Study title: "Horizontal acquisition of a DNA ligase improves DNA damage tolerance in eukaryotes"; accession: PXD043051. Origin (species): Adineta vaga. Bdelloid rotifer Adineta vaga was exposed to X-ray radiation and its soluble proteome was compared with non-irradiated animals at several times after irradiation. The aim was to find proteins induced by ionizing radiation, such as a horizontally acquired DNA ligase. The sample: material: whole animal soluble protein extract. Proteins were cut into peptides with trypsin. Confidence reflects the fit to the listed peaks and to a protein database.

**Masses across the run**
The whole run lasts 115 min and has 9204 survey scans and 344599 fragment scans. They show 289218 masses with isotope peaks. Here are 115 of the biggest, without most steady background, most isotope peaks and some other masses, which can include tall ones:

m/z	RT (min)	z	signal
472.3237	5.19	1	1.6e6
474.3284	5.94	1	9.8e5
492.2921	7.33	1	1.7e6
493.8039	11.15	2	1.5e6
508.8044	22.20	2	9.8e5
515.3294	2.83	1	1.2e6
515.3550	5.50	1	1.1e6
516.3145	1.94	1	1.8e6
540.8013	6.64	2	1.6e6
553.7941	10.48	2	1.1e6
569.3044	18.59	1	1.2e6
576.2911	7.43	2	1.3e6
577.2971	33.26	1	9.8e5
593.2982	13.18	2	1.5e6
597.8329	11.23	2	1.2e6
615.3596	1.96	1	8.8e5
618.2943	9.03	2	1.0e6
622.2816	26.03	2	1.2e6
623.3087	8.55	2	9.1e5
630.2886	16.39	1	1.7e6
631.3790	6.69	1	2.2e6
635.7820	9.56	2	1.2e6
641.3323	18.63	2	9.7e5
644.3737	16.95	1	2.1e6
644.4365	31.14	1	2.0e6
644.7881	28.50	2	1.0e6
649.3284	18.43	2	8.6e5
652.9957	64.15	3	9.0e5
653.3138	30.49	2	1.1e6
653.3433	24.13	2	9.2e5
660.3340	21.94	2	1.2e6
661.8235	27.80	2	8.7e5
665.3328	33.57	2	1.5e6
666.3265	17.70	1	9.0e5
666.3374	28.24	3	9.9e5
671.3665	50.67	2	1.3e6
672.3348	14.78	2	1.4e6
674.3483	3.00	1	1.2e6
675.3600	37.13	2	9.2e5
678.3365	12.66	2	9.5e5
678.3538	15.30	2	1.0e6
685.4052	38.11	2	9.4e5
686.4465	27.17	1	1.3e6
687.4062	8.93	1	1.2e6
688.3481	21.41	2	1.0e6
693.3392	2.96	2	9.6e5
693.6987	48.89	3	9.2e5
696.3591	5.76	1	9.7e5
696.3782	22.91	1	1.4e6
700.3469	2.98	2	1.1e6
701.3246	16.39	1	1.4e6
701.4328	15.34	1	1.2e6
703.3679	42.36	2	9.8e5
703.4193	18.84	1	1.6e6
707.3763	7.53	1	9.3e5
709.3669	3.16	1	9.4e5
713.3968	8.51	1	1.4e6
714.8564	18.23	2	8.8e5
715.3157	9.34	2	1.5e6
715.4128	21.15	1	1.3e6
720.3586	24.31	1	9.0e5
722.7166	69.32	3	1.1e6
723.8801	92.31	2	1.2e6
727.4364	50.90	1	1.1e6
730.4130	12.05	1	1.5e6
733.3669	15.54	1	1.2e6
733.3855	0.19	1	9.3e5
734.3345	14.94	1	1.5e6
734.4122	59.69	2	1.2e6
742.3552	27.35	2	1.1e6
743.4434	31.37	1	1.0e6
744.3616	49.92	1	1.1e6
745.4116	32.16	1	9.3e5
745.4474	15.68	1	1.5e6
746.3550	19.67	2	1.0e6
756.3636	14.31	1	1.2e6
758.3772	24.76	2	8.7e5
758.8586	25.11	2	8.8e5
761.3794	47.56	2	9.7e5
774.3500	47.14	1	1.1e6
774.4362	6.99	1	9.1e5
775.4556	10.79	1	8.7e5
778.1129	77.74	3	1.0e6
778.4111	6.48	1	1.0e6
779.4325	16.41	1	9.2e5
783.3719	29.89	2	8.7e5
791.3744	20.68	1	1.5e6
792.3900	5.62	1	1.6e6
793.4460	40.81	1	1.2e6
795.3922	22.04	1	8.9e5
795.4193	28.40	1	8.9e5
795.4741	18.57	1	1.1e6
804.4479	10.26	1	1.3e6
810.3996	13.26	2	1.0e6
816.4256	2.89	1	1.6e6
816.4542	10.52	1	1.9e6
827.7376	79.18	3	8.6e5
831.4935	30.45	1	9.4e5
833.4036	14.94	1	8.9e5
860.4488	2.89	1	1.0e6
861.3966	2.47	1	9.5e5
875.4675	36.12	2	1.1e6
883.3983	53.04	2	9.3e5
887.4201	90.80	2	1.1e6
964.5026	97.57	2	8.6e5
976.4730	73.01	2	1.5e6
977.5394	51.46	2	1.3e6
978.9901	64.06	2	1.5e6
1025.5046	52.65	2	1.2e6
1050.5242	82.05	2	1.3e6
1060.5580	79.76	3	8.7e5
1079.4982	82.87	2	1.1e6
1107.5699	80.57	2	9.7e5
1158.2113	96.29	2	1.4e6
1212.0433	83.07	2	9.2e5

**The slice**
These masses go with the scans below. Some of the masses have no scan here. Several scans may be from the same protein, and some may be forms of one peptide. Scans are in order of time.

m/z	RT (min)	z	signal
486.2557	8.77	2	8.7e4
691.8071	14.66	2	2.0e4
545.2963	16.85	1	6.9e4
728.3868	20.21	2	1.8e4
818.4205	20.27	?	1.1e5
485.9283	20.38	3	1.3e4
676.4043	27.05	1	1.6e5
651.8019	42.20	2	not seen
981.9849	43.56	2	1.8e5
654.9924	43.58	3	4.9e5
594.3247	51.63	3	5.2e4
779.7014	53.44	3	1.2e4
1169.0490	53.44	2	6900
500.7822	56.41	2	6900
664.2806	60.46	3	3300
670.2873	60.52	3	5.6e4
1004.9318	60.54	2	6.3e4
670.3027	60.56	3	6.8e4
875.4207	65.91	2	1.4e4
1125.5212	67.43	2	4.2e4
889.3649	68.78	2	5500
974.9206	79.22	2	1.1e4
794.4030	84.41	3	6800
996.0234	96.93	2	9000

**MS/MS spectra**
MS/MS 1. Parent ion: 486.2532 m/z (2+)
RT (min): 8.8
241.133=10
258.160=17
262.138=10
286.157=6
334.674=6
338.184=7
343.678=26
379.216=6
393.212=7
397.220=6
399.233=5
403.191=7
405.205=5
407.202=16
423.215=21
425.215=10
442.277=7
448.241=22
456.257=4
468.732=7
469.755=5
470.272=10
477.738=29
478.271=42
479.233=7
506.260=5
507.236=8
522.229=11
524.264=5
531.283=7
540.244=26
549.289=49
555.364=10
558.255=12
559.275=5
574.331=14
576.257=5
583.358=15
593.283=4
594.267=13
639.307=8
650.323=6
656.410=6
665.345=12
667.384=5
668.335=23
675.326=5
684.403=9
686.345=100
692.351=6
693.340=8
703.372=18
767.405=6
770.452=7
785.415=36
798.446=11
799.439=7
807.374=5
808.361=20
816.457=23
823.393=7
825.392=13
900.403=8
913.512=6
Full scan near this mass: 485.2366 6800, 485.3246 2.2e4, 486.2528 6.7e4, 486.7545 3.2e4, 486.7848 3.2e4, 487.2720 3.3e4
Best hit: WVHTSVDK
Estimated probability: 99%
Source protein: a variant or close relative of Lipocalin/cytosolic fatty-acid binding domain-containing protein (EDS130_LOCUS25946, A0A815DBU8, Adineta ricciae)
Identified fragments: 258.16: a_2, 262.14: y_2, 286.16: b_2, 334.67: y_6-18(2+), 338.18: int(VHT), 343.68: y_6(2+), 393.21: y_7(2+), 405.21: b_3-18, 423.22: b_3, 425.22: int(VHTS), 448.24: y_4, 477.74: p-17(2+), 524.26: b_4, 531.28: y_5-18, 549.29: y_5, 593.28: b_5-18, 668.34: y_6-18, 686.35: y_6, 692.35: b_6-18, 767.41: y_7-18, 785.42: y_7, 807.37: b_7-18, 825.39: b_7

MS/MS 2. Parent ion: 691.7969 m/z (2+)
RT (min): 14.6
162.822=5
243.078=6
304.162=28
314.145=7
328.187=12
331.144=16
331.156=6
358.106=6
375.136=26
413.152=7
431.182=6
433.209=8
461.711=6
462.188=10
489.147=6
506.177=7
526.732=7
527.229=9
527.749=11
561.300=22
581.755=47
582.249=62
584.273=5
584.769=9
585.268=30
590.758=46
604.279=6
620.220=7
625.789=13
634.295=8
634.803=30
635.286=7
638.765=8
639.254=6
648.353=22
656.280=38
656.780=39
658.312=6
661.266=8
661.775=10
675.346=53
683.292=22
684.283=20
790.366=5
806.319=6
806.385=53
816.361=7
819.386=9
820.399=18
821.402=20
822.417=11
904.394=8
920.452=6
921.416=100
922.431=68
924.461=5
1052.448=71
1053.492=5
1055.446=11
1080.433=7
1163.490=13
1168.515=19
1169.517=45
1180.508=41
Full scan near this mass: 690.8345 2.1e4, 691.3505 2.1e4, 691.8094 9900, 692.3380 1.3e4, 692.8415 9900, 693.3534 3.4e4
Best hit: AMQMDMNKEER
Estimated probability: 99%
Source protein: RRM domain-containing protein (EDS130_LOCUS21701, A0A814RIV3, Adineta ricciae)
Identified fragments: 304.16: y_2, 331.14: b_3, 375.14: int(QMD), 433.21: y_3, 462.19: b_4, 506.18: int(MQMD), 526.73: y_8(2+), 527.23: y_8(2+) M+1, 561.30: y_4, 581.76: y_9-18(2+), 582.25: y_9-17(2+), 590.76: y_9(2+), 656.28: y_10(2+), 656.78: y_10(2+) M+1, 658.31: y_5-17, 675.35: y_5, 683.29: p-17(2+), 806.39: y_6, 904.39: y_7-17, 921.42: y_7, 1052.45: y_8, 1163.49: y_9-17, 1180.51: y_9

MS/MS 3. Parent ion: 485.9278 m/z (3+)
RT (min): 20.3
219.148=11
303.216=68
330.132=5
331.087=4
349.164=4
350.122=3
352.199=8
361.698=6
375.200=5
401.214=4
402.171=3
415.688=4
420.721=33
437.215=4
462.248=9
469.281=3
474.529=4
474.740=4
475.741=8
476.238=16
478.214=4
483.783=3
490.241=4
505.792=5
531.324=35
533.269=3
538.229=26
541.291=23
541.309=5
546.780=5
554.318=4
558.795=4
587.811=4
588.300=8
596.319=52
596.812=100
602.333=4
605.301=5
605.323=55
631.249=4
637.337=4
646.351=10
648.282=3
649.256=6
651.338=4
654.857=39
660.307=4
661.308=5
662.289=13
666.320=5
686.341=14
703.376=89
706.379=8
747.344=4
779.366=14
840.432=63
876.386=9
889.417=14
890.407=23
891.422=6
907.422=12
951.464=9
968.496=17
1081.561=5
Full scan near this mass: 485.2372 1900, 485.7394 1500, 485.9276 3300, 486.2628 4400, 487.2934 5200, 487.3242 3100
Best hit: FVQLQHGDIDKR
Estimated probability: 99%
Source protein: RRM domain-containing protein (EDS130_LOCUS21701, A0A814RIV3, Adineta ricciae)
Identified fragments: 219.15: a_2, 303.22: y_2, 375.20: b_3, 401.21: y_3-17, 420.72: y_7(2+), 469.28: int(VQLQ), 475.74: y_8-18(2+), 476.24: y_8-17(2+), 531.32: y_4, 541.29: y_9(2+), 596.32: y_10-18(2+), 596.81: y_10-17(2+), 605.32: y_10(2+), 646.35: y_5, 654.86: y_11(2+), 686.34: y_6-17, 703.38: y_6, 840.43: y_7, 951.46: y_8-17, 968.50: y_8, 1081.56: y_9

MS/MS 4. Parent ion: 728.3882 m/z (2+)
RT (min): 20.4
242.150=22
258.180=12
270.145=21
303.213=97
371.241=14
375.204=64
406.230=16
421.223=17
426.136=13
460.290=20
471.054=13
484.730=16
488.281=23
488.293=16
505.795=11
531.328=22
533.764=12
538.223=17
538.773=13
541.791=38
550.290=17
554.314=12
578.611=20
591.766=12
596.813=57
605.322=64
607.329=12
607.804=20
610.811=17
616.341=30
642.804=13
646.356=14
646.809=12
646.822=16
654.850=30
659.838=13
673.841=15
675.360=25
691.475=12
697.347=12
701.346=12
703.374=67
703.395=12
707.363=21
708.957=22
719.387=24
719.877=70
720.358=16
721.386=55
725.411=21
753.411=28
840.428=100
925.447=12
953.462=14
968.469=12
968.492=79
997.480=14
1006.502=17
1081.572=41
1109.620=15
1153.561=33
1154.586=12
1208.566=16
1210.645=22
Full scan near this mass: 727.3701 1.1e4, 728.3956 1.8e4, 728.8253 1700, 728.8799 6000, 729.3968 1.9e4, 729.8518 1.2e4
Same neutral mass as scan 3, at another charge and at about the same time. Recurring here: that scan's y_4, y_5, y_6, y_7, y_8, y_9, y_10(2+) and y_11(2+).
Best hit: FVQLQHGDIDKR
Estimated probability: 99%
Source protein: RRM domain-containing protein (EDS130_LOCUS21701, A0A814RIV3, Adineta ricciae)
Identified fragments: 242.15: int(QL), 303.21: y_2, 375.20: b_3, 460.29: a_4, 488.28: b_4, 531.33: y_4, 596.81: y_10-17(2+), 605.32: y_10(2+), 616.34: b_5, 646.36: y_5, 654.85: y_11(2+), 703.37: y_6, 719.39: p-18(2+), 719.88: p-17(2+), 725.41: a_6, 753.41: b_6, 840.43: y_7, 925.45: b_8, 968.49: y_8, 1081.57: y_9, 1153.56: b_10

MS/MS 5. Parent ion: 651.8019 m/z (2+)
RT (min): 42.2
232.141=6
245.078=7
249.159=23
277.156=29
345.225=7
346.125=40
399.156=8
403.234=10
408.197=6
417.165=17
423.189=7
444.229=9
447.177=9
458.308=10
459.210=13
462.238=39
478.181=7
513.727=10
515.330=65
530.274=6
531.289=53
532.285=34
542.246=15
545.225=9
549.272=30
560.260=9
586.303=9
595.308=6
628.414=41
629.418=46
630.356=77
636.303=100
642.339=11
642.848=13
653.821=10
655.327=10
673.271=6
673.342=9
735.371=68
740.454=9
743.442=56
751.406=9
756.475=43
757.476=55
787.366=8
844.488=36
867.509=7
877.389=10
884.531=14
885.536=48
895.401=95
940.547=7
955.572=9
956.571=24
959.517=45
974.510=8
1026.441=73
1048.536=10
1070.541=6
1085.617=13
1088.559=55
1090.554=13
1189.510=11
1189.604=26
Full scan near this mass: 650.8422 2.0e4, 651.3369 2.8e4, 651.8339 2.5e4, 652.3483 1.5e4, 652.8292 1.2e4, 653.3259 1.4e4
Best hit: LYMC[+57.0215]VSSPSMK
Estimated probability: 99%
Source protein: RRM domain-containing protein (EDS130_LOCUS21701, A0A814RIV3, Adineta ricciae)
Identified fragments: 249.16: a_2, 277.16: b_2, 408.20: b_3, 444.23: y_4-18, 462.24: y_4, 478.18: int(MC[+57.0215]VS), 513.73: y_9(2+), 549.27: y_5, 636.30: y_6, 735.37: y_7, 877.39: y_8-18, 895.40: y_8, 1026.44: y_9, 1189.51: y_10

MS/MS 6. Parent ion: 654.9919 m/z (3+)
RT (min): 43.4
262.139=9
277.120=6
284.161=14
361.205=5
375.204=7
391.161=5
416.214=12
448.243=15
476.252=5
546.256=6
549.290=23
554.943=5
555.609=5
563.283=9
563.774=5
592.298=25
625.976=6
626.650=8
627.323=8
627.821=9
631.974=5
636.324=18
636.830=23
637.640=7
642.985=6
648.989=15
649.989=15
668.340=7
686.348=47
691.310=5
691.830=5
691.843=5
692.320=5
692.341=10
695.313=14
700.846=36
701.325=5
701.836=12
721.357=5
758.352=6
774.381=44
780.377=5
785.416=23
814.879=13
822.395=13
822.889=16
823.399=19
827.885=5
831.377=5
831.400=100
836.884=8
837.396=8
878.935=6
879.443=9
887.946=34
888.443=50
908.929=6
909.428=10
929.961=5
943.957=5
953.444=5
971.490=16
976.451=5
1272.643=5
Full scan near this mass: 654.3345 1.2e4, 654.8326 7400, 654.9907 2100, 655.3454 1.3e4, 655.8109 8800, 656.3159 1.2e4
Compared with scan 1, the neutral mass is about 991.46 Da heavier. The peaks in common include scan 1's y_2, y_4, y_5, y_6 and y_7.
Best hit: STINFEGN[+0.9840]KWVHTSVDK
Estimated probability: 95%
Source protein: a variant or close relative of Lipocalin/cytosolic fatty-acid binding domain-containing protein (EDS130_LOCUS25946, A0A815DBU8, Adineta ricciae)
Identified fragments: 262.14: y_2, 277.12: int(FE), 284.16: b_3-18, 361.21: y_3, 375.20: int(INF), 391.16: int(NFE), 416.21: b_4, 448.24: y_4, 476.25: int(TINF), 546.26: b_5-17, 549.29: y_5, 563.28: b_5, 592.30: y_15(3+), 625.98: y_16(3+), 627.32: y_11-18(2+), 627.82: y_11-17(2+), 636.32: y_11(2+), 636.83: y_11(2+) M+1, 648.99: p-18(3+), 668.34: y_6-18, 686.35: y_6, 691.84: y_12-18(2+), 692.32: b_6, 692.34: y_12-17(2+), 700.85: y_12(2+), 758.35: b_13(2+), 774.38: y_13(2+), 785.42: y_7, 822.40: y_14-18(2+), 822.89: y_14-17(2+), 831.40: y_14(2+), 878.94: y_15-18(2+), 879.44: y_15-17(2+), 887.95: y_15(2+), 888.44: y_15(2+) M+1, 908.93: b_16(2+), 909.43: b_16(2+) M+1, 929.96: y_16-17(2+), 971.49: y_8

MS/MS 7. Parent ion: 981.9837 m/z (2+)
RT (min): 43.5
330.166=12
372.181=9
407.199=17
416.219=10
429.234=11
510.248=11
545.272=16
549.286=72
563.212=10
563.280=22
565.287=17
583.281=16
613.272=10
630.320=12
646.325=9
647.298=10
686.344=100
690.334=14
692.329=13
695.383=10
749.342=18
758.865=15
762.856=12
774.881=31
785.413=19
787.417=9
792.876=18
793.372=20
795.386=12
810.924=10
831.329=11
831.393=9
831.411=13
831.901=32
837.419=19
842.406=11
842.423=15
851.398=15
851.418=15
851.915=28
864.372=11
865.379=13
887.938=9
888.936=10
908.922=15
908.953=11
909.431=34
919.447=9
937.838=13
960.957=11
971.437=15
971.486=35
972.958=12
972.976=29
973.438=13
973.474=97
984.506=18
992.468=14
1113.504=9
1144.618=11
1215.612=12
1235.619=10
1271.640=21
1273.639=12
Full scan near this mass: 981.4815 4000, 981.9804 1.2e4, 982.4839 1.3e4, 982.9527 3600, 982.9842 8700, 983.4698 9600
The same neutral mass as scan 6, at another charge and at about the same time. The peaks in common include scan 6's b_6, b_16(2+), y_5, y_6, y_7, y_8, y_14(2+) and y_15(2+).
Best hit: STINFEGN[+0.9840]KWVHTSVDK
Estimated probability: 98%
Source protein: a variant or close relative of Lipocalin/cytosolic fatty-acid binding domain-containing protein (EDS130_LOCUS25946, A0A815DBU8, Adineta ricciae)
Identified fragments: 416.22: b_4, 545.27: b_5-18, 549.29: y_5, 563.28: b_5, 686.34: y_6, 692.33: b_6, 749.34: b_7, 785.41: y_7, 792.88: b_14-18(2+), 793.37: b_14-17(2+), 831.39: y_14(2+), 842.41: b_15-18(2+), 851.42: b_15(2+), 851.92: b_15(2+) M+1, 864.37: b_8, 887.94: y_15(2+), 908.92: b_16(2+), 971.49: y_8, 972.98: p-18(2+), 973.47: p-17(2+), 992.47: b_9, 1271.64: y_11

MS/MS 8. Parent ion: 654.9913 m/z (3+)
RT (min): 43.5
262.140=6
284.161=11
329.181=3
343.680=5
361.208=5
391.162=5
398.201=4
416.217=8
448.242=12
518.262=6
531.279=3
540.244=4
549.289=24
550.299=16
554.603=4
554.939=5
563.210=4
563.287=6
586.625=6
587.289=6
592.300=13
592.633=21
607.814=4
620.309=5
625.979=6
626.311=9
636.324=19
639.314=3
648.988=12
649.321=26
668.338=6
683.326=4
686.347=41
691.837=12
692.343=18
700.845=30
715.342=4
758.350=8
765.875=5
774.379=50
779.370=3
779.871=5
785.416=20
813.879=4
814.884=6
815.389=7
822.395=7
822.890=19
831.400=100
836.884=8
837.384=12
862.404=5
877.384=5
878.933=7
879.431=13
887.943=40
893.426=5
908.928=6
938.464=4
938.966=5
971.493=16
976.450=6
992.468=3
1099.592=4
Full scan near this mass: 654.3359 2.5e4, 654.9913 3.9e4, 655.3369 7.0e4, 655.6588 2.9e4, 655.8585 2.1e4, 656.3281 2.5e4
The same neutral mass as scan 7, in a different charge state and at about the same time. Shared peaks include scan 7's b_9, b_16(2+), y_5, y_6, y_7, y_8, y_14(2+) and y_15(2+).
Best hit: STINFEGN[+0.9840]KWVHTSVDK
Estimated probability: 99%
Source protein: a variant or close relative of Lipocalin/cytosolic fatty-acid binding domain-containing protein (EDS130_LOCUS25946, A0A815DBU8, Adineta ricciae)
Identified fragments: 262.14: y_2, 284.16: b_3-18, 329.18: int(TIN), 343.68: y_6(2+), 361.21: y_3, 391.16: int(NFE), 398.20: b_4-18, 416.22: b_4, 448.24: y_4, 531.28: y_5-18, 549.29: y_5, 550.30: y_9(2+), 554.60: y_14(3+), 554.94: y_14(3+) M+1, 563.29: b_5, 592.30: y_15(3+), 592.63: y_15(3+) M+1, 607.81: y_10(2+), 625.98: y_16(3+), 626.31: y_16(3+) M+1, 636.32: y_11(2+), 639.31: b_11(2+), 648.99: p-18(3+), 649.32: p-17(3+), 668.34: y_6-18, 686.35: y_6, 691.84: y_12-18(2+), 692.34: y_12-18(2+) M+1, 700.85: y_12(2+), 774.38: y_13(2+), 785.42: y_7, 822.40: y_14-18(2+), 822.89: y_14-17(2+), 831.40: y_14(2+), 878.93: y_15-18(2+), 879.43: y_15-17(2+), 887.94: y_15(2+), 908.93: b_16(2+), 938.46: y_16(2+), 938.97: y_16(2+) M+1, 971.49: y_8, 992.47: b_9, 1099.59: y_9

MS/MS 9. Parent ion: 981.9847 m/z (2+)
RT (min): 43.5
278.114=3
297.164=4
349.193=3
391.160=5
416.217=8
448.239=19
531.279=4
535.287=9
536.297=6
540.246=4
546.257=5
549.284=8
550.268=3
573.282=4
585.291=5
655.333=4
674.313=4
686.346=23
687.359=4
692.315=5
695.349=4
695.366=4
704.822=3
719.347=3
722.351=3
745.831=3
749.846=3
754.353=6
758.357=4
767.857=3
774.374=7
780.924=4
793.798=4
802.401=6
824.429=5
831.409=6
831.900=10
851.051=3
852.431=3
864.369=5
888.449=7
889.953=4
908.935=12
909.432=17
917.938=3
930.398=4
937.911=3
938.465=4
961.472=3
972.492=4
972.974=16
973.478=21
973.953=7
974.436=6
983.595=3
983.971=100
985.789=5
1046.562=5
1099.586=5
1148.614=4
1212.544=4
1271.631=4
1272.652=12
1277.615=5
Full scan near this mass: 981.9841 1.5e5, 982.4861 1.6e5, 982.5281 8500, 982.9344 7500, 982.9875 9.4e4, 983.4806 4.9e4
The same neutral mass as scan 6, at another charge and at about the same time. Shared peaks include that scan's b_6, b_13(2+), b_16(2+), y_4, y_5, y_6, y_13(2+) and y_14(2+).
Best hit: STINFEGN[+0.9840]KWVHTSVDK
Estimated probability: 98%
Source protein: a variant or close relative of Lipocalin/cytosolic fatty-acid binding domain-containing protein (EDS130_LOCUS25946, A0A815DBU8, Adineta ricciae)
Identified fragments: 391.16: int(NFE), 416.22: b_4, 448.24: y_4, 531.28: y_5-18, 546.26: b_5-17, 549.28: y_5, 674.31: b_6-18, 686.35: y_6, 692.32: b_6, 749.85: b_13-17(2+), 758.36: b_13(2+), 774.37: y_13(2+), 831.41: y_14(2+), 864.37: b_8, 908.94: b_16(2+), 909.43: b_16(2+) M+1, 938.47: y_16(2+), 972.97: p-18(2+), 973.48: p-17(2+), 1099.59: y_9, 1271.63: y_11, 1277.62: b_11

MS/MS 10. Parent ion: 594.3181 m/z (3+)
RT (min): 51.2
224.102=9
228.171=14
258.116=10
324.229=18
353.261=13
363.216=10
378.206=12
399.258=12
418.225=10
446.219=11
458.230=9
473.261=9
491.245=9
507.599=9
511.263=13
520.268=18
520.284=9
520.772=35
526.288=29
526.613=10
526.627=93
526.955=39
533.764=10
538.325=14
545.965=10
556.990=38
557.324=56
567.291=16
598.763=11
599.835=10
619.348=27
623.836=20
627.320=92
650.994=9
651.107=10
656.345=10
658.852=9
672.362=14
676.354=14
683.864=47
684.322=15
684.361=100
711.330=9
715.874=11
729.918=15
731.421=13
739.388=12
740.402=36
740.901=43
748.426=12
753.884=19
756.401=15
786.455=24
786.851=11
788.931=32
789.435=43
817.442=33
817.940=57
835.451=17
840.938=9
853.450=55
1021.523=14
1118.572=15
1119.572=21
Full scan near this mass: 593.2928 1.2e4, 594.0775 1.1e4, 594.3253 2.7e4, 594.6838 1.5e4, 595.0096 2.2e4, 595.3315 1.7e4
Best hit: FGPLIVDWPHKQESK
Estimated probability: 99%
Source protein: RRM domain-containing protein (EDS130_LOCUS21701, A0A814RIV3, Adineta ricciae)
Identified fragments: 324.23: int(PLI), 363.22: int(PHK), 418.23: y_7-18(2+), 491.25: y_4, 511.26: y_8-18(2+), 520.27: y_8(2+), 526.29: y_13(3+), 538.33: int(PLIVD), 619.35: y_5, 627.32: y_10(2+), 683.86: y_11(2+), 739.39: y_6-17, 740.40: y_12(2+), 740.90: y_12(2+) M+1, 756.40: y_6, 788.93: y_13(2+), 789.44: y_13(2+) M+1, 817.44: y_14(2+), 817.94: y_14(2+) M+1, 835.45: y_7-18, 853.45: y_7, 1021.52: y_8-18

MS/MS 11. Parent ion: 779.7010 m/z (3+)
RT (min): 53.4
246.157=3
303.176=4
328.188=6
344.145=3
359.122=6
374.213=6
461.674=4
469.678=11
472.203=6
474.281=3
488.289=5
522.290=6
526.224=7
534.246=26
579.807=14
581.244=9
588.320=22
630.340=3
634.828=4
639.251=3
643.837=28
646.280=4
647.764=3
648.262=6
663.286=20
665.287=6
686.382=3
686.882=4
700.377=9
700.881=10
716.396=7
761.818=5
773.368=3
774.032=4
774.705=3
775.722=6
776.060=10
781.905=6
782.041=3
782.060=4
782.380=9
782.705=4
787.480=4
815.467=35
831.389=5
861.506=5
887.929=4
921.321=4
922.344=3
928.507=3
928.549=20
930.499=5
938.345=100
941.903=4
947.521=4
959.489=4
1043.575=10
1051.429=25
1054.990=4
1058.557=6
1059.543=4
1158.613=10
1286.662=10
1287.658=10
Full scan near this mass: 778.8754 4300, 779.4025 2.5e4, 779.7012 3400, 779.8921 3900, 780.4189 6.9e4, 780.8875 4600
Best hit: VEVKPYVLDDQLC[+57.0215]DEC[+57.0215]AGAR
Estimated probability: 99%
Source protein: RRM domain-containing protein (EDS130_LOCUS21701, A0A814RIV3, Adineta ricciae)
Identified fragments: 246.16: y_2, 303.18: y_3, 328.19: b_3, 344.15: int(LDD), 359.12: int(DDQ), 374.21: y_4, 469.68: y_8(2+), 472.20: int(LDDQ), 488.29: int(VKPY), 522.29: b_9(2+), 526.22: y_9(2+), 534.25: y_5, 579.81: b_10(2+), 581.24: y_10-18(2+), 634.83: b_11-18(2+), 639.25: y_11-17(2+), 643.84: b_11(2+), 647.76: y_11(2+), 663.29: y_6, 700.38: b_12(2+), 700.88: b_12(2+) M+1, 716.40: b_6, 761.82: y_13(2+), 774.03: p-17(3+), 815.47: b_7, 921.32: y_8-17, 928.55: b_8, 938.35: y_8, 1043.58: b_9, 1051.43: y_9, 1054.99: y_18(2+), 1158.61: b_10, 1286.66: b_11, 1287.66: b_11 M+1

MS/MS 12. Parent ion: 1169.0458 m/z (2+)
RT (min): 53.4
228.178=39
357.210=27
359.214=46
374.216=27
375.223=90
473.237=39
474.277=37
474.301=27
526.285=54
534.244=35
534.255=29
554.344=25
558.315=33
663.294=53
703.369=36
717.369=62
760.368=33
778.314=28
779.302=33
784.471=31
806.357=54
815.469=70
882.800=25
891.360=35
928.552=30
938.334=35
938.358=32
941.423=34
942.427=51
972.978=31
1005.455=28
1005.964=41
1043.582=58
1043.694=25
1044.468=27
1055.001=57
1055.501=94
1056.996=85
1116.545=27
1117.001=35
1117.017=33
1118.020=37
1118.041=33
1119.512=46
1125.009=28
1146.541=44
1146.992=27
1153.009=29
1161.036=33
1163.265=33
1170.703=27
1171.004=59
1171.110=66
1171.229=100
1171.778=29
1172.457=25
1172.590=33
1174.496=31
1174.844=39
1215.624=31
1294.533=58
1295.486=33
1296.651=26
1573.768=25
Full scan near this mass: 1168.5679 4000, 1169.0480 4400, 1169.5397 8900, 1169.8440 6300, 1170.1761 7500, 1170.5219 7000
Same neutral mass as scan 11, in a different charge state and at about the same time. Recurring here: that scan's b_7, b_8, b_9, y_4, y_5, y_6, y_8 and y_18(2+).
Best hit: VEVKPYVLDDQLC[+57.0215]DEC[+57.0215]AGAR
Estimated probability: 99%
Source protein: RRM domain-containing protein (EDS130_LOCUS21701, A0A814RIV3, Adineta ricciae)
Identified fragments: 374.22: y_4, 534.24: y_5, 663.29: y_6, 778.31: y_7, 815.47: b_7, 928.55: b_8, 938.33: y_8, 941.42: y_16(2+), 1005.46: y_17(2+), 1005.96: y_17(2+) M+1, 1043.58: b_9, 1055.00: y_18(2+), 1055.50: y_18(2+) M+1, 1119.51: y_19(2+), 1294.53: y_11

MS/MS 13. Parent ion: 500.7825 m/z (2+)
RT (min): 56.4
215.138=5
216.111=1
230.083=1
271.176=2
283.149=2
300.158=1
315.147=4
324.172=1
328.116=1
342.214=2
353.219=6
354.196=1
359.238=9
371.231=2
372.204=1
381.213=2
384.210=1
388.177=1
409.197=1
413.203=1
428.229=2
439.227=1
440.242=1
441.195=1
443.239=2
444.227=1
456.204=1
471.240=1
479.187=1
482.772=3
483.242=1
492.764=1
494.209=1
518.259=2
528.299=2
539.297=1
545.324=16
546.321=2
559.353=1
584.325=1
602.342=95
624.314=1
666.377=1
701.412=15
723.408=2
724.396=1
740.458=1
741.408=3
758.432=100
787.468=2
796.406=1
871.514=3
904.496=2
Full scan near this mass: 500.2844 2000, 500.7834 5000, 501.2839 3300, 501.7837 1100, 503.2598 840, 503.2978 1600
Best hit: ELGVGWAIR
Estimated probability: 70%
Other contenders: ELGVGWALR (confidence 30%)
Source protein: a variant or close relative of Lipocalin/cytosolic fatty-acid binding domain-containing protein (EDS130_LOCUS25946, A0A815DBU8, Adineta ricciae)
Identified fragments (first sequence): 215.14: a_2, 271.18: y_2-17, 300.16: b_3, 315.15: int(GWA), 342.21: y_3-17, 359.24: y_3, 381.21: b_4-18, 428.23: int(GWAI), 528.30: y_4-17, 545.32: y_4, 602.34: y_5, 624.31: b_6-18, 701.41: y_6, 741.41: y_7-17, 758.43: y_7, 871.51: y_8

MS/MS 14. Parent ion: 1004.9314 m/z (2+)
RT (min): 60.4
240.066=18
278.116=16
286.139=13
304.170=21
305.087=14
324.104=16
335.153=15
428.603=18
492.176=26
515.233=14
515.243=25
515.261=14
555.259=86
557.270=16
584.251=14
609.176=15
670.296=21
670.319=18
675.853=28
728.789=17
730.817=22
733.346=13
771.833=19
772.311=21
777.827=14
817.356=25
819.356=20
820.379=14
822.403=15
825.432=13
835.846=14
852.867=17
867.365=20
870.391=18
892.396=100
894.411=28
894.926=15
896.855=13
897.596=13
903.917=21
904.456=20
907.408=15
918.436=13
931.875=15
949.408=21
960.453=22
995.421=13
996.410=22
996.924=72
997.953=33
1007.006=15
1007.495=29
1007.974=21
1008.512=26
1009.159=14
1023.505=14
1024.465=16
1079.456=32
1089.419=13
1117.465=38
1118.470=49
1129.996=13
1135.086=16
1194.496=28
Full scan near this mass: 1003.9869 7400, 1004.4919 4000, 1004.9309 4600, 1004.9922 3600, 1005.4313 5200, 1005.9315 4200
Best hit: GRWDYVDGENFDNYMK
Estimated probability: 90%
Source protein: Lipocalin/cytosolic fatty-acid binding domain-containing protein (EDS130_LOCUS25946, A0A815DBU8, Adineta ricciae)
Identified fragments: 515.23: b_4, 555.26: y_4, 670.30: y_5, 817.36: y_6, 892.40: b_7, 931.88: b_15(2+), 949.41: b_8, 996.41: p-17(2+), 1117.47: y_9, 1118.47: y_9 M+1

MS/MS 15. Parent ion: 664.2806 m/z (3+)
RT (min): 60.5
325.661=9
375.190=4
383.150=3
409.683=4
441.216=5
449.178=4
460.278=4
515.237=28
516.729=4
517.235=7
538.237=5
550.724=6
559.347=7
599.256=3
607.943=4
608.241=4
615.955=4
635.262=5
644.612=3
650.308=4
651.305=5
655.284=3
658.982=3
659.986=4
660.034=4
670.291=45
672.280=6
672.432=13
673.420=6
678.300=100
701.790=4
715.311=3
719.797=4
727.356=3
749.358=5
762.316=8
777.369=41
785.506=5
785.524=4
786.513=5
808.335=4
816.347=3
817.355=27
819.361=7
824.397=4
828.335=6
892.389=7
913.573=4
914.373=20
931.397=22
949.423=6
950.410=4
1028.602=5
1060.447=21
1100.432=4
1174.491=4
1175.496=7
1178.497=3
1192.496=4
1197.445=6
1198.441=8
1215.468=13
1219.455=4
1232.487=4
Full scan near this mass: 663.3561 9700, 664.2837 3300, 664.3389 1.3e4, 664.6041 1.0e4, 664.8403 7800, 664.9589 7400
Best hit: none found

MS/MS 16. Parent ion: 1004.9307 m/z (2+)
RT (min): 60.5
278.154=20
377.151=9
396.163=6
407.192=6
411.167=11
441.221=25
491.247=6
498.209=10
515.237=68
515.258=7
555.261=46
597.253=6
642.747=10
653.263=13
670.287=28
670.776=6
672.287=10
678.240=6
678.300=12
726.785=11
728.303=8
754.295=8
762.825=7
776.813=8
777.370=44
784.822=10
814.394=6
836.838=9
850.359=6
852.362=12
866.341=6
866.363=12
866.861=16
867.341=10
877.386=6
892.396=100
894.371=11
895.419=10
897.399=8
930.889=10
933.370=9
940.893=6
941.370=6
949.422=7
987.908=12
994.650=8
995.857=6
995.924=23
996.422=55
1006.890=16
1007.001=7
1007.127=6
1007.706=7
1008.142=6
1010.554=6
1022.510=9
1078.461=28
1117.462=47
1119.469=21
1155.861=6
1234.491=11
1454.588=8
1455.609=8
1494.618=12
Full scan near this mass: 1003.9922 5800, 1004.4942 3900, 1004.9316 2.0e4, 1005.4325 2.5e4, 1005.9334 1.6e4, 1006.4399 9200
Same precursor as scan 14 and at about the same time. Recurring here: that scan's b_4, b_7, b_8, y_4, y_5 and y_9.
Best hit: GRWDYVDGENFDNYMK
Estimated probability: 99%
Source protein: Lipocalin/cytosolic fatty-acid binding domain-containing protein (EDS130_LOCUS25946, A0A815DBU8, Adineta ricciae)
Identified fragments: 278.15: y_2, 441.22: y_3, 498.21: b_4-17, 515.24: b_4, 555.26: y_4, 653.26: y_5-17, 670.29: y_5, 678.30: b_5, 777.37: b_6, 784.82: b_13(2+), 866.36: b_14(2+), 866.86: b_14(2+) M+1, 892.40: b_7, 949.42: b_8, 995.92: p-18(2+), 996.42: p-17(2+), 1078.46: b_9, 1117.46: y_9, 1454.59: b_12, 1494.62: y_12

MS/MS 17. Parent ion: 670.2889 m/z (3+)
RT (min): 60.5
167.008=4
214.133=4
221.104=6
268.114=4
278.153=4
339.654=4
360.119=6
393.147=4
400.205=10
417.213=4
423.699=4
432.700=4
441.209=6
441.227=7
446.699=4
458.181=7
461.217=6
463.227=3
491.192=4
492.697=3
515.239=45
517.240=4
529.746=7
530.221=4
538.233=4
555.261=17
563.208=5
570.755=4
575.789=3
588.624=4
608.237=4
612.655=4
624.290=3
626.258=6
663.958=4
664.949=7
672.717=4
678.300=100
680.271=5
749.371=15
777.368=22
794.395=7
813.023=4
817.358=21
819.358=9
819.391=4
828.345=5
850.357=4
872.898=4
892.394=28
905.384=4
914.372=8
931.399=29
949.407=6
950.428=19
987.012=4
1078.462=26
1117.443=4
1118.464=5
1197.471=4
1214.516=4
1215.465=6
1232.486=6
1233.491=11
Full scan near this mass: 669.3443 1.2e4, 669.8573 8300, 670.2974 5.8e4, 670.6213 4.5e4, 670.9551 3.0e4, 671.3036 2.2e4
Same neutral mass as scan 16, at another charge and at about the same time. The peaks in common include that scan's b_5, b_6, b_7, b_8, b_9, y_2, y_4 and y_9.
Best hit: GRWDYVDGENFDNYMK
Estimated probability: 99%
Source protein: Lipocalin/cytosolic fatty-acid binding domain-containing protein (EDS130_LOCUS25946, A0A815DBU8, Adineta ricciae)
Identified fragments: 214.13: b_2, 278.15: y_2, 339.65: b_5(2+), 400.21: b_3, 441.21: y_3, 446.70: b_7(2+), 491.19: int(NFDN), 515.24: b_4, 538.23: y_4-17, 555.26: y_4, 608.24: y_10-17(2+), 678.30: b_5, 749.37: a_6, 777.37: b_6, 817.36: y_6, 892.39: b_7, 914.37: y_7-17, 931.40: y_7, 949.41: b_8, 1078.46: b_9, 1117.44: y_9, 1215.47: y_10-17, 1232.49: y_10

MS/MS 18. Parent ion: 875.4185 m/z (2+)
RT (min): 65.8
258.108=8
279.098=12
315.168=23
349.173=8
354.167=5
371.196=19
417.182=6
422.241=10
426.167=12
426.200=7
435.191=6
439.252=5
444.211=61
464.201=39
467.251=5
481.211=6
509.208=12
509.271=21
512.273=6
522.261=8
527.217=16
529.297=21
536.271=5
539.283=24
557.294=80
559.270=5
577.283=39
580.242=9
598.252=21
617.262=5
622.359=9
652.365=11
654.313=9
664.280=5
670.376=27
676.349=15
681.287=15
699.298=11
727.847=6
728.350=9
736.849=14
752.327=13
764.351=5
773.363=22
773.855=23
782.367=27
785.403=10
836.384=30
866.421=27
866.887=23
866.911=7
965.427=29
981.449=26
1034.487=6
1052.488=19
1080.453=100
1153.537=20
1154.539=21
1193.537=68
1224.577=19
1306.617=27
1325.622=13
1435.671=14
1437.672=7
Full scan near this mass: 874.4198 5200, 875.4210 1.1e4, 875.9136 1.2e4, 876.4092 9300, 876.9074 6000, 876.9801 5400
Best hit: SVQELIDEC[+57.0215]VIDDSK
Estimated probability: 99%
Source protein: RRM domain-containing protein (EDS130_LOCUS21701, A0A814RIV3, Adineta ricciae)
Identified fragments: 258.11: int(QE), 315.17: b_3, 349.17: y_3, 371.20: int(QEL), 426.20: b_4-18, 444.21: b_4, 464.20: y_4, 529.30: a_5, 539.28: b_5-18, 557.29: b_5, 559.27: y_5-18, 577.28: y_5, 652.37: b_6-18, 670.38: b_6, 676.35: y_6, 773.36: y_13-18(2+), 773.86: y_13-17(2+), 782.37: y_13(2+), 785.40: b_7, 836.38: y_7, 866.42: p-18(2+), 866.91: p-17(2+), 965.43: y_8, 1080.45: y_9, 1193.54: y_10, 1306.62: y_11, 1435.67: y_12
Another precursor seems to contribute: YDFTATADDELSFQK, 2+, precursor 875.90. Ions: 279.10: b_2, 422.24: y_3, 426.17: b_3, 509.27: y_4, 527.22: b_4, 598.25: b_5, 622.36: y_5, 699.30: b_6, 981.45: y_8, 1052.49: y_9, 1153.54: y_10, 1224.58: y_11, 1325.62: y_12

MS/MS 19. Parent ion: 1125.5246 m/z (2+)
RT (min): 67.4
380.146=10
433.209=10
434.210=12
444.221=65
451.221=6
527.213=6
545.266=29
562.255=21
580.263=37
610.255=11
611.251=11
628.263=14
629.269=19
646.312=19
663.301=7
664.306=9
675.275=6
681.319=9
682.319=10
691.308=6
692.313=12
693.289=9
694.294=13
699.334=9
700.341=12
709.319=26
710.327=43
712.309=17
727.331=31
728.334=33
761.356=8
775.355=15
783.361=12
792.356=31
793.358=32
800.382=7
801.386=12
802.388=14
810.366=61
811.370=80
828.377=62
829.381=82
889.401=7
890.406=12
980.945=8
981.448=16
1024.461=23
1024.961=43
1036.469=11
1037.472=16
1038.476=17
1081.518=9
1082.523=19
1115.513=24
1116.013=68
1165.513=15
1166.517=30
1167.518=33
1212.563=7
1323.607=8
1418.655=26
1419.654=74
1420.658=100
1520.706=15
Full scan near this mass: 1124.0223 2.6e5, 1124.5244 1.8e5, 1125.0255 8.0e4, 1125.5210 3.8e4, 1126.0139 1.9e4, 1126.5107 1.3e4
Best hit: TTSYEFTPGVEFNETTPDGR picked at isotope +2
Estimated probability: 90%
Source protein: a variant or close relative of Lipocalin/cytosolic fatty-acid binding domain-containing protein (EDS130_LOCUS25946, A0A815DBU8, Adineta ricciae)
Identified fragments: 444.22: y_4, 545.27: y_5, 646.31: y_6, 775.36: y_7, 889.40: y_8, 890.41: y_8 M+1, 1036.47: y_9, 1037.47: y_9 M+1, 1038.48: y_9 M+2, 1115.51: p-18(2+), 1116.01: p-18(2+) M+1, 1165.51: y_10, 1166.52: y_10 M+1, 1167.52: y_10 M+2, 1418.66: y_13, 1419.65: y_13 M+1, 1420.66: y_13 M+2

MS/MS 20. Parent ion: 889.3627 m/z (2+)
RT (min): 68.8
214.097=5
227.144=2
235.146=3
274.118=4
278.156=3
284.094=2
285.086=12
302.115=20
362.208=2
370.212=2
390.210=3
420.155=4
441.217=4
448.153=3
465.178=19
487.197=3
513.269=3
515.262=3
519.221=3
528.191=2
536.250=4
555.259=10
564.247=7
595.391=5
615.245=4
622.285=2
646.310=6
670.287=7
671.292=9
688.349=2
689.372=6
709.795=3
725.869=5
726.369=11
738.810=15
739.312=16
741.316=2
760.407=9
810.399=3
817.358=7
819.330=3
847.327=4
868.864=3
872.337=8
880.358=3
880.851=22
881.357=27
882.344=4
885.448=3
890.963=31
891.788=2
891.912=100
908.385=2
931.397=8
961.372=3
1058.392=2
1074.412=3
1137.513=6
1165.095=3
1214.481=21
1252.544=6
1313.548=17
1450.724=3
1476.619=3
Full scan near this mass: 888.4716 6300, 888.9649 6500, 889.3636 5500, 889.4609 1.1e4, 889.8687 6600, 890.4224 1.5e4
Best hit: WDYVD[-18.0106]GENFDNYMK
Estimated probability: 45%
Other contenders: WDYVDGE[-18.0106]NFDNYMK (confidence 40%)
Source protein: Lipocalin/cytosolic fatty-acid binding domain-containing protein (EDS130_LOCUS25946, A0A815DBU8, Adineta ricciae)
Identified fragments (first sequence): 274.12: a_2, 278.16: y_2, 302.12: b_2, 441.22: y_3, 465.18: b_3, 536.25: a_4, 555.26: y_4, 564.25: b_4, 670.29: y_5, 738.81: y_12(2+), 739.31: y_12(2+) M+1, 817.36: y_6, 819.33: a_7, 847.33: b_7, 880.36: p-18(2+), 880.85: p-17(2+), 881.36: p-17(2+) M+1, 931.40: y_7, 961.37: b_8, 1214.48: y_10, 1313.55: y_11, 1476.62: y_12

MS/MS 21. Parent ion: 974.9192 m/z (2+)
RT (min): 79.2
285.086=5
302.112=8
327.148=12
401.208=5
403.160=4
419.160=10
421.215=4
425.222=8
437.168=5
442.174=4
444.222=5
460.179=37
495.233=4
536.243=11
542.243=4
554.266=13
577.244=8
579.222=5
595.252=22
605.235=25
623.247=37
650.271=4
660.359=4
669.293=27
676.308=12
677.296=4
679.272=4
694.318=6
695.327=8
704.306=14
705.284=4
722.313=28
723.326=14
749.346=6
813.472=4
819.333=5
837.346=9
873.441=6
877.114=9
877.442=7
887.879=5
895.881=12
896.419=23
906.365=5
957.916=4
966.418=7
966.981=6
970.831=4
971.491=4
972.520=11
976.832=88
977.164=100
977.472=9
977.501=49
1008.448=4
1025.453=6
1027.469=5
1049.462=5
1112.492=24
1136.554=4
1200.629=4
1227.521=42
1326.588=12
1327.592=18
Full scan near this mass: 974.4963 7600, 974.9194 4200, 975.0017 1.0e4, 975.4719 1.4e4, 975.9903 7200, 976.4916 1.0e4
Best hit: GTWDYVDSENIDEFMK
Estimated probability: 95%
Source protein: a variant or close relative of Lipocalin/cytosolic fatty-acid binding domain-containing protein (EDS130_LOCUS25946, A0A815DBU8, Adineta ricciae)
Identified fragments: 302.11: int(WD), 327.15: b_3-18, 403.16: int(TWD), 425.22: y_3, 442.17: b_4-18, 460.18: b_4, 554.27: y_4, 595.25: a_5, 605.24: b_5-18, 623.25: b_5, 669.29: y_5, 694.32: a_6, 704.31: b_6-18, 722.31: b_6, 819.33: b_7-18, 837.35: b_7, 895.88: y_14(2+), 896.42: y_7, 906.37: b_8-18, 1008.45: y_8-17, 1025.45: y_8, 1112.49: y_9, 1227.52: y_10, 1326.59: y_11, 1327.59: y_11 M+1
Another precursor seems to contribute: EGQSTFVEVVVDGNPFPK, 2+, precursor 974.99. Ions: 749.35: b_7, 873.44: y_8, 972.52: y_9, 1200.63: y_11

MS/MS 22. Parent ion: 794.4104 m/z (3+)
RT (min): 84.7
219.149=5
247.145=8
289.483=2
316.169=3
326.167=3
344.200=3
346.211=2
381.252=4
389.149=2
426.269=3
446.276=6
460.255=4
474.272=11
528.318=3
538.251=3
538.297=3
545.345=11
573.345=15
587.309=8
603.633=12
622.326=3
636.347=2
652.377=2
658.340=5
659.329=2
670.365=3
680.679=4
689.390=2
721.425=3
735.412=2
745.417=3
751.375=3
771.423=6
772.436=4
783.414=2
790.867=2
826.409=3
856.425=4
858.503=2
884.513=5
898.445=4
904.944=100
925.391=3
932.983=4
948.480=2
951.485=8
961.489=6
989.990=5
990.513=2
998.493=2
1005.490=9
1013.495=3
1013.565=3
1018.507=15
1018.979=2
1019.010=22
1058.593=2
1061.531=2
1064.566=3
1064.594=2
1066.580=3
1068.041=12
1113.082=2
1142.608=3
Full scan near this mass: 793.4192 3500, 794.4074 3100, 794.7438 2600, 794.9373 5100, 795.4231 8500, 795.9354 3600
Best hit: VFVGGLPPDIDEEEIIAHFQR
Estimated probability: 99%
Source protein: RRM domain-containing protein (EDS130_LOCUS21701, A0A814RIV3, Adineta ricciae)
Identified fragments: 219.15: a_2, 247.15: b_2, 346.21: b_3, 460.26: b_5, 538.25: int(PPDID), 545.35: a_6, 573.35: b_6, 587.31: y_4, 652.38: b_7-18, 658.34: y_5, 771.42: y_6, 856.43: y_14(2+), 884.51: y_7, 904.94: y_15(2+), 961.49: y_16(2+), 989.99: y_17(2+), 1013.57: y_8, 1018.51: y_18(2+), 1019.01: y_18(2+) M+1, 1068.04: y_19(2+), 1142.61: y_9

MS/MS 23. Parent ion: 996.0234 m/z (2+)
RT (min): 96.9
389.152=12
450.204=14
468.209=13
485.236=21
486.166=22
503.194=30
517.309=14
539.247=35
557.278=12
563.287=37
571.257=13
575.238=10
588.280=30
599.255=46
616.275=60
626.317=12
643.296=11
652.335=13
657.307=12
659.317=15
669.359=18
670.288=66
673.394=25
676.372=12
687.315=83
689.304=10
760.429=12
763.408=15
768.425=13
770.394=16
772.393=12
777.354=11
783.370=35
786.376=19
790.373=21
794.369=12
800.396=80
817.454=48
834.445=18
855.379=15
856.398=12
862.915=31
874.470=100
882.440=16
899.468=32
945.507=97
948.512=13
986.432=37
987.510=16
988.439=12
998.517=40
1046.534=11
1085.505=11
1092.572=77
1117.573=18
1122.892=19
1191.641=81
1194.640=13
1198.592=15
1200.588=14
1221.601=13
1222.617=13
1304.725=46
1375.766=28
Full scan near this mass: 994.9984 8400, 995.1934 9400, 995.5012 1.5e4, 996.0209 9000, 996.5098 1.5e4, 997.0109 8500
Best hit: MDAANLAIVFAPTILMDGK
Estimated probability: 99%
Source protein: Rho-GAP domain-containing protein (EDS130_LOCUS22542, A0A814SVF2, Adineta ricciae)
Identified fragments: 389.15: b_4, 450.20: y_4, 486.17: b_5-17, 503.19: b_5, 563.29: y_5, 588.28: a_6, 599.26: b_6-17, 616.28: b_6, 659.32: a_7, 670.29: b_7-17, 676.37: y_6, 687.32: b_7, 783.37: b_8-17, 800.40: b_8, 874.47: y_8, 882.44: b_9-17, 899.47: b_9, 945.51: y_9, 987.51: p-17(2+), 1046.53: b_10, 1092.57: y_10, 1117.57: b_11, 1191.64: y_11, 1304.73: y_12, 1375.77: y_13

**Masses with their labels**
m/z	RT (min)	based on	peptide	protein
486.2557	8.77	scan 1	WVHTSVDK	a variant or close relative of Lipocalin/cytosolic fatty-acid binding domain-containing protein (A0A815DBU8)
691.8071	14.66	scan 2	AMQMDMNKEER	RRM domain-containing protein (A0A814RIV3)
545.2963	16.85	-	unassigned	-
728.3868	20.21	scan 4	FVQLQHGDIDKR	RRM domain-containing protein (A0A814RIV3)
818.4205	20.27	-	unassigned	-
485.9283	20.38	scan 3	FVQLQHGDIDKR	RRM domain-containing protein (A0A814RIV3)
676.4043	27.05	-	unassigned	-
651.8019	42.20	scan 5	LYMC[+57.0215]VSSPSMK	RRM domain-containing protein (A0A814RIV3)
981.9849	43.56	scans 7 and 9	STINFEGN[+0.9840]KWVHTSVDK	a variant or close relative of Lipocalin/cytosolic fatty-acid binding domain-containing protein (A0A815DBU8)
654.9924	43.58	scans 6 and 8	STINFEGN[+0.9840]KWVHTSVDK	a variant or close relative of Lipocalin/cytosolic fatty-acid binding domain-containing protein (A0A815DBU8)
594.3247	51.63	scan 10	FGPLIVDWPHKQESK	RRM domain-containing protein (A0A814RIV3)
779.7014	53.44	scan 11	VEVKPYVLDDQLC[+57.0215]DEC[+57.0215]AGAR	RRM domain-containing protein (A0A814RIV3)
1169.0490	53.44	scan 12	VEVKPYVLDDQLC[+57.0215]DEC[+57.0215]AGAR	RRM domain-containing protein (A0A814RIV3)
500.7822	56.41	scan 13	ELGVGWAIR (I or L uncertain)	a variant or close relative of Lipocalin/cytosolic fatty-acid binding domain-containing protein (A0A815DBU8)
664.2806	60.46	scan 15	unassigned	-
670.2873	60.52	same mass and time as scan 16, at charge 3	GRWDYVDGENFDNYMK	Lipocalin/cytosolic fatty-acid binding domain-containing protein (A0A815DBU8)
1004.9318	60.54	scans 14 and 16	GRWDYVDGENFDNYMK	Lipocalin/cytosolic fatty-acid binding domain-containing protein (A0A815DBU8)
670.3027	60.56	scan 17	GRWDYVDGENFDNYMK	Lipocalin/cytosolic fatty-acid binding domain-containing protein (A0A815DBU8)
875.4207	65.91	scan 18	SVQELIDEC[+57.0215]VIDDSK	RRM domain-containing protein (A0A814RIV3)
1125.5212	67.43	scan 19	TTSYEFTPGVEFNETTPDGR picked at isotope +2	a variant or close relative of Lipocalin/cytosolic fatty-acid binding domain-containing protein (A0A815DBU8)
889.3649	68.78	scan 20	WDYVD[-18.0106]GENFDNYMK (site uncertain)	Lipocalin/cytosolic fatty-acid binding domain-containing protein (A0A815DBU8)
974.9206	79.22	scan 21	GTWDYVDSENIDEFMK	a variant or close relative of Lipocalin/cytosolic fatty-acid binding domain-containing protein (A0A815DBU8)
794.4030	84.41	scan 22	VFVGGLPPDIDEEEIIAHFQR	RRM domain-containing protein (A0A814RIV3)
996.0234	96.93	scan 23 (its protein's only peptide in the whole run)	MDAANLAIVFAPTILMDGK	Rho-GAP domain-containing protein (A0A814SVF2) (rests on one peptide)

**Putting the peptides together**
- Scans 1, 6, 7, 8, 9, 13, 14, 16, 17, 19, 20 and 21: 7 peptides of Lipocalin/cytosolic fatty-acid binding domain-containing protein (EDS130_LOCUS25946, A0A815DBU8, Adineta ricciae) or of its close relatives.
- Scans 2, 3, 4, 5, 10, 11, 12, 18 and 22: 7 peptides of RRM domain-containing protein (EDS130_LOCUS21701, A0A814RIV3, Adineta ricciae). These scans cover residues 333-343, 348-383, 401-426 and 517-548 of its 605 residues.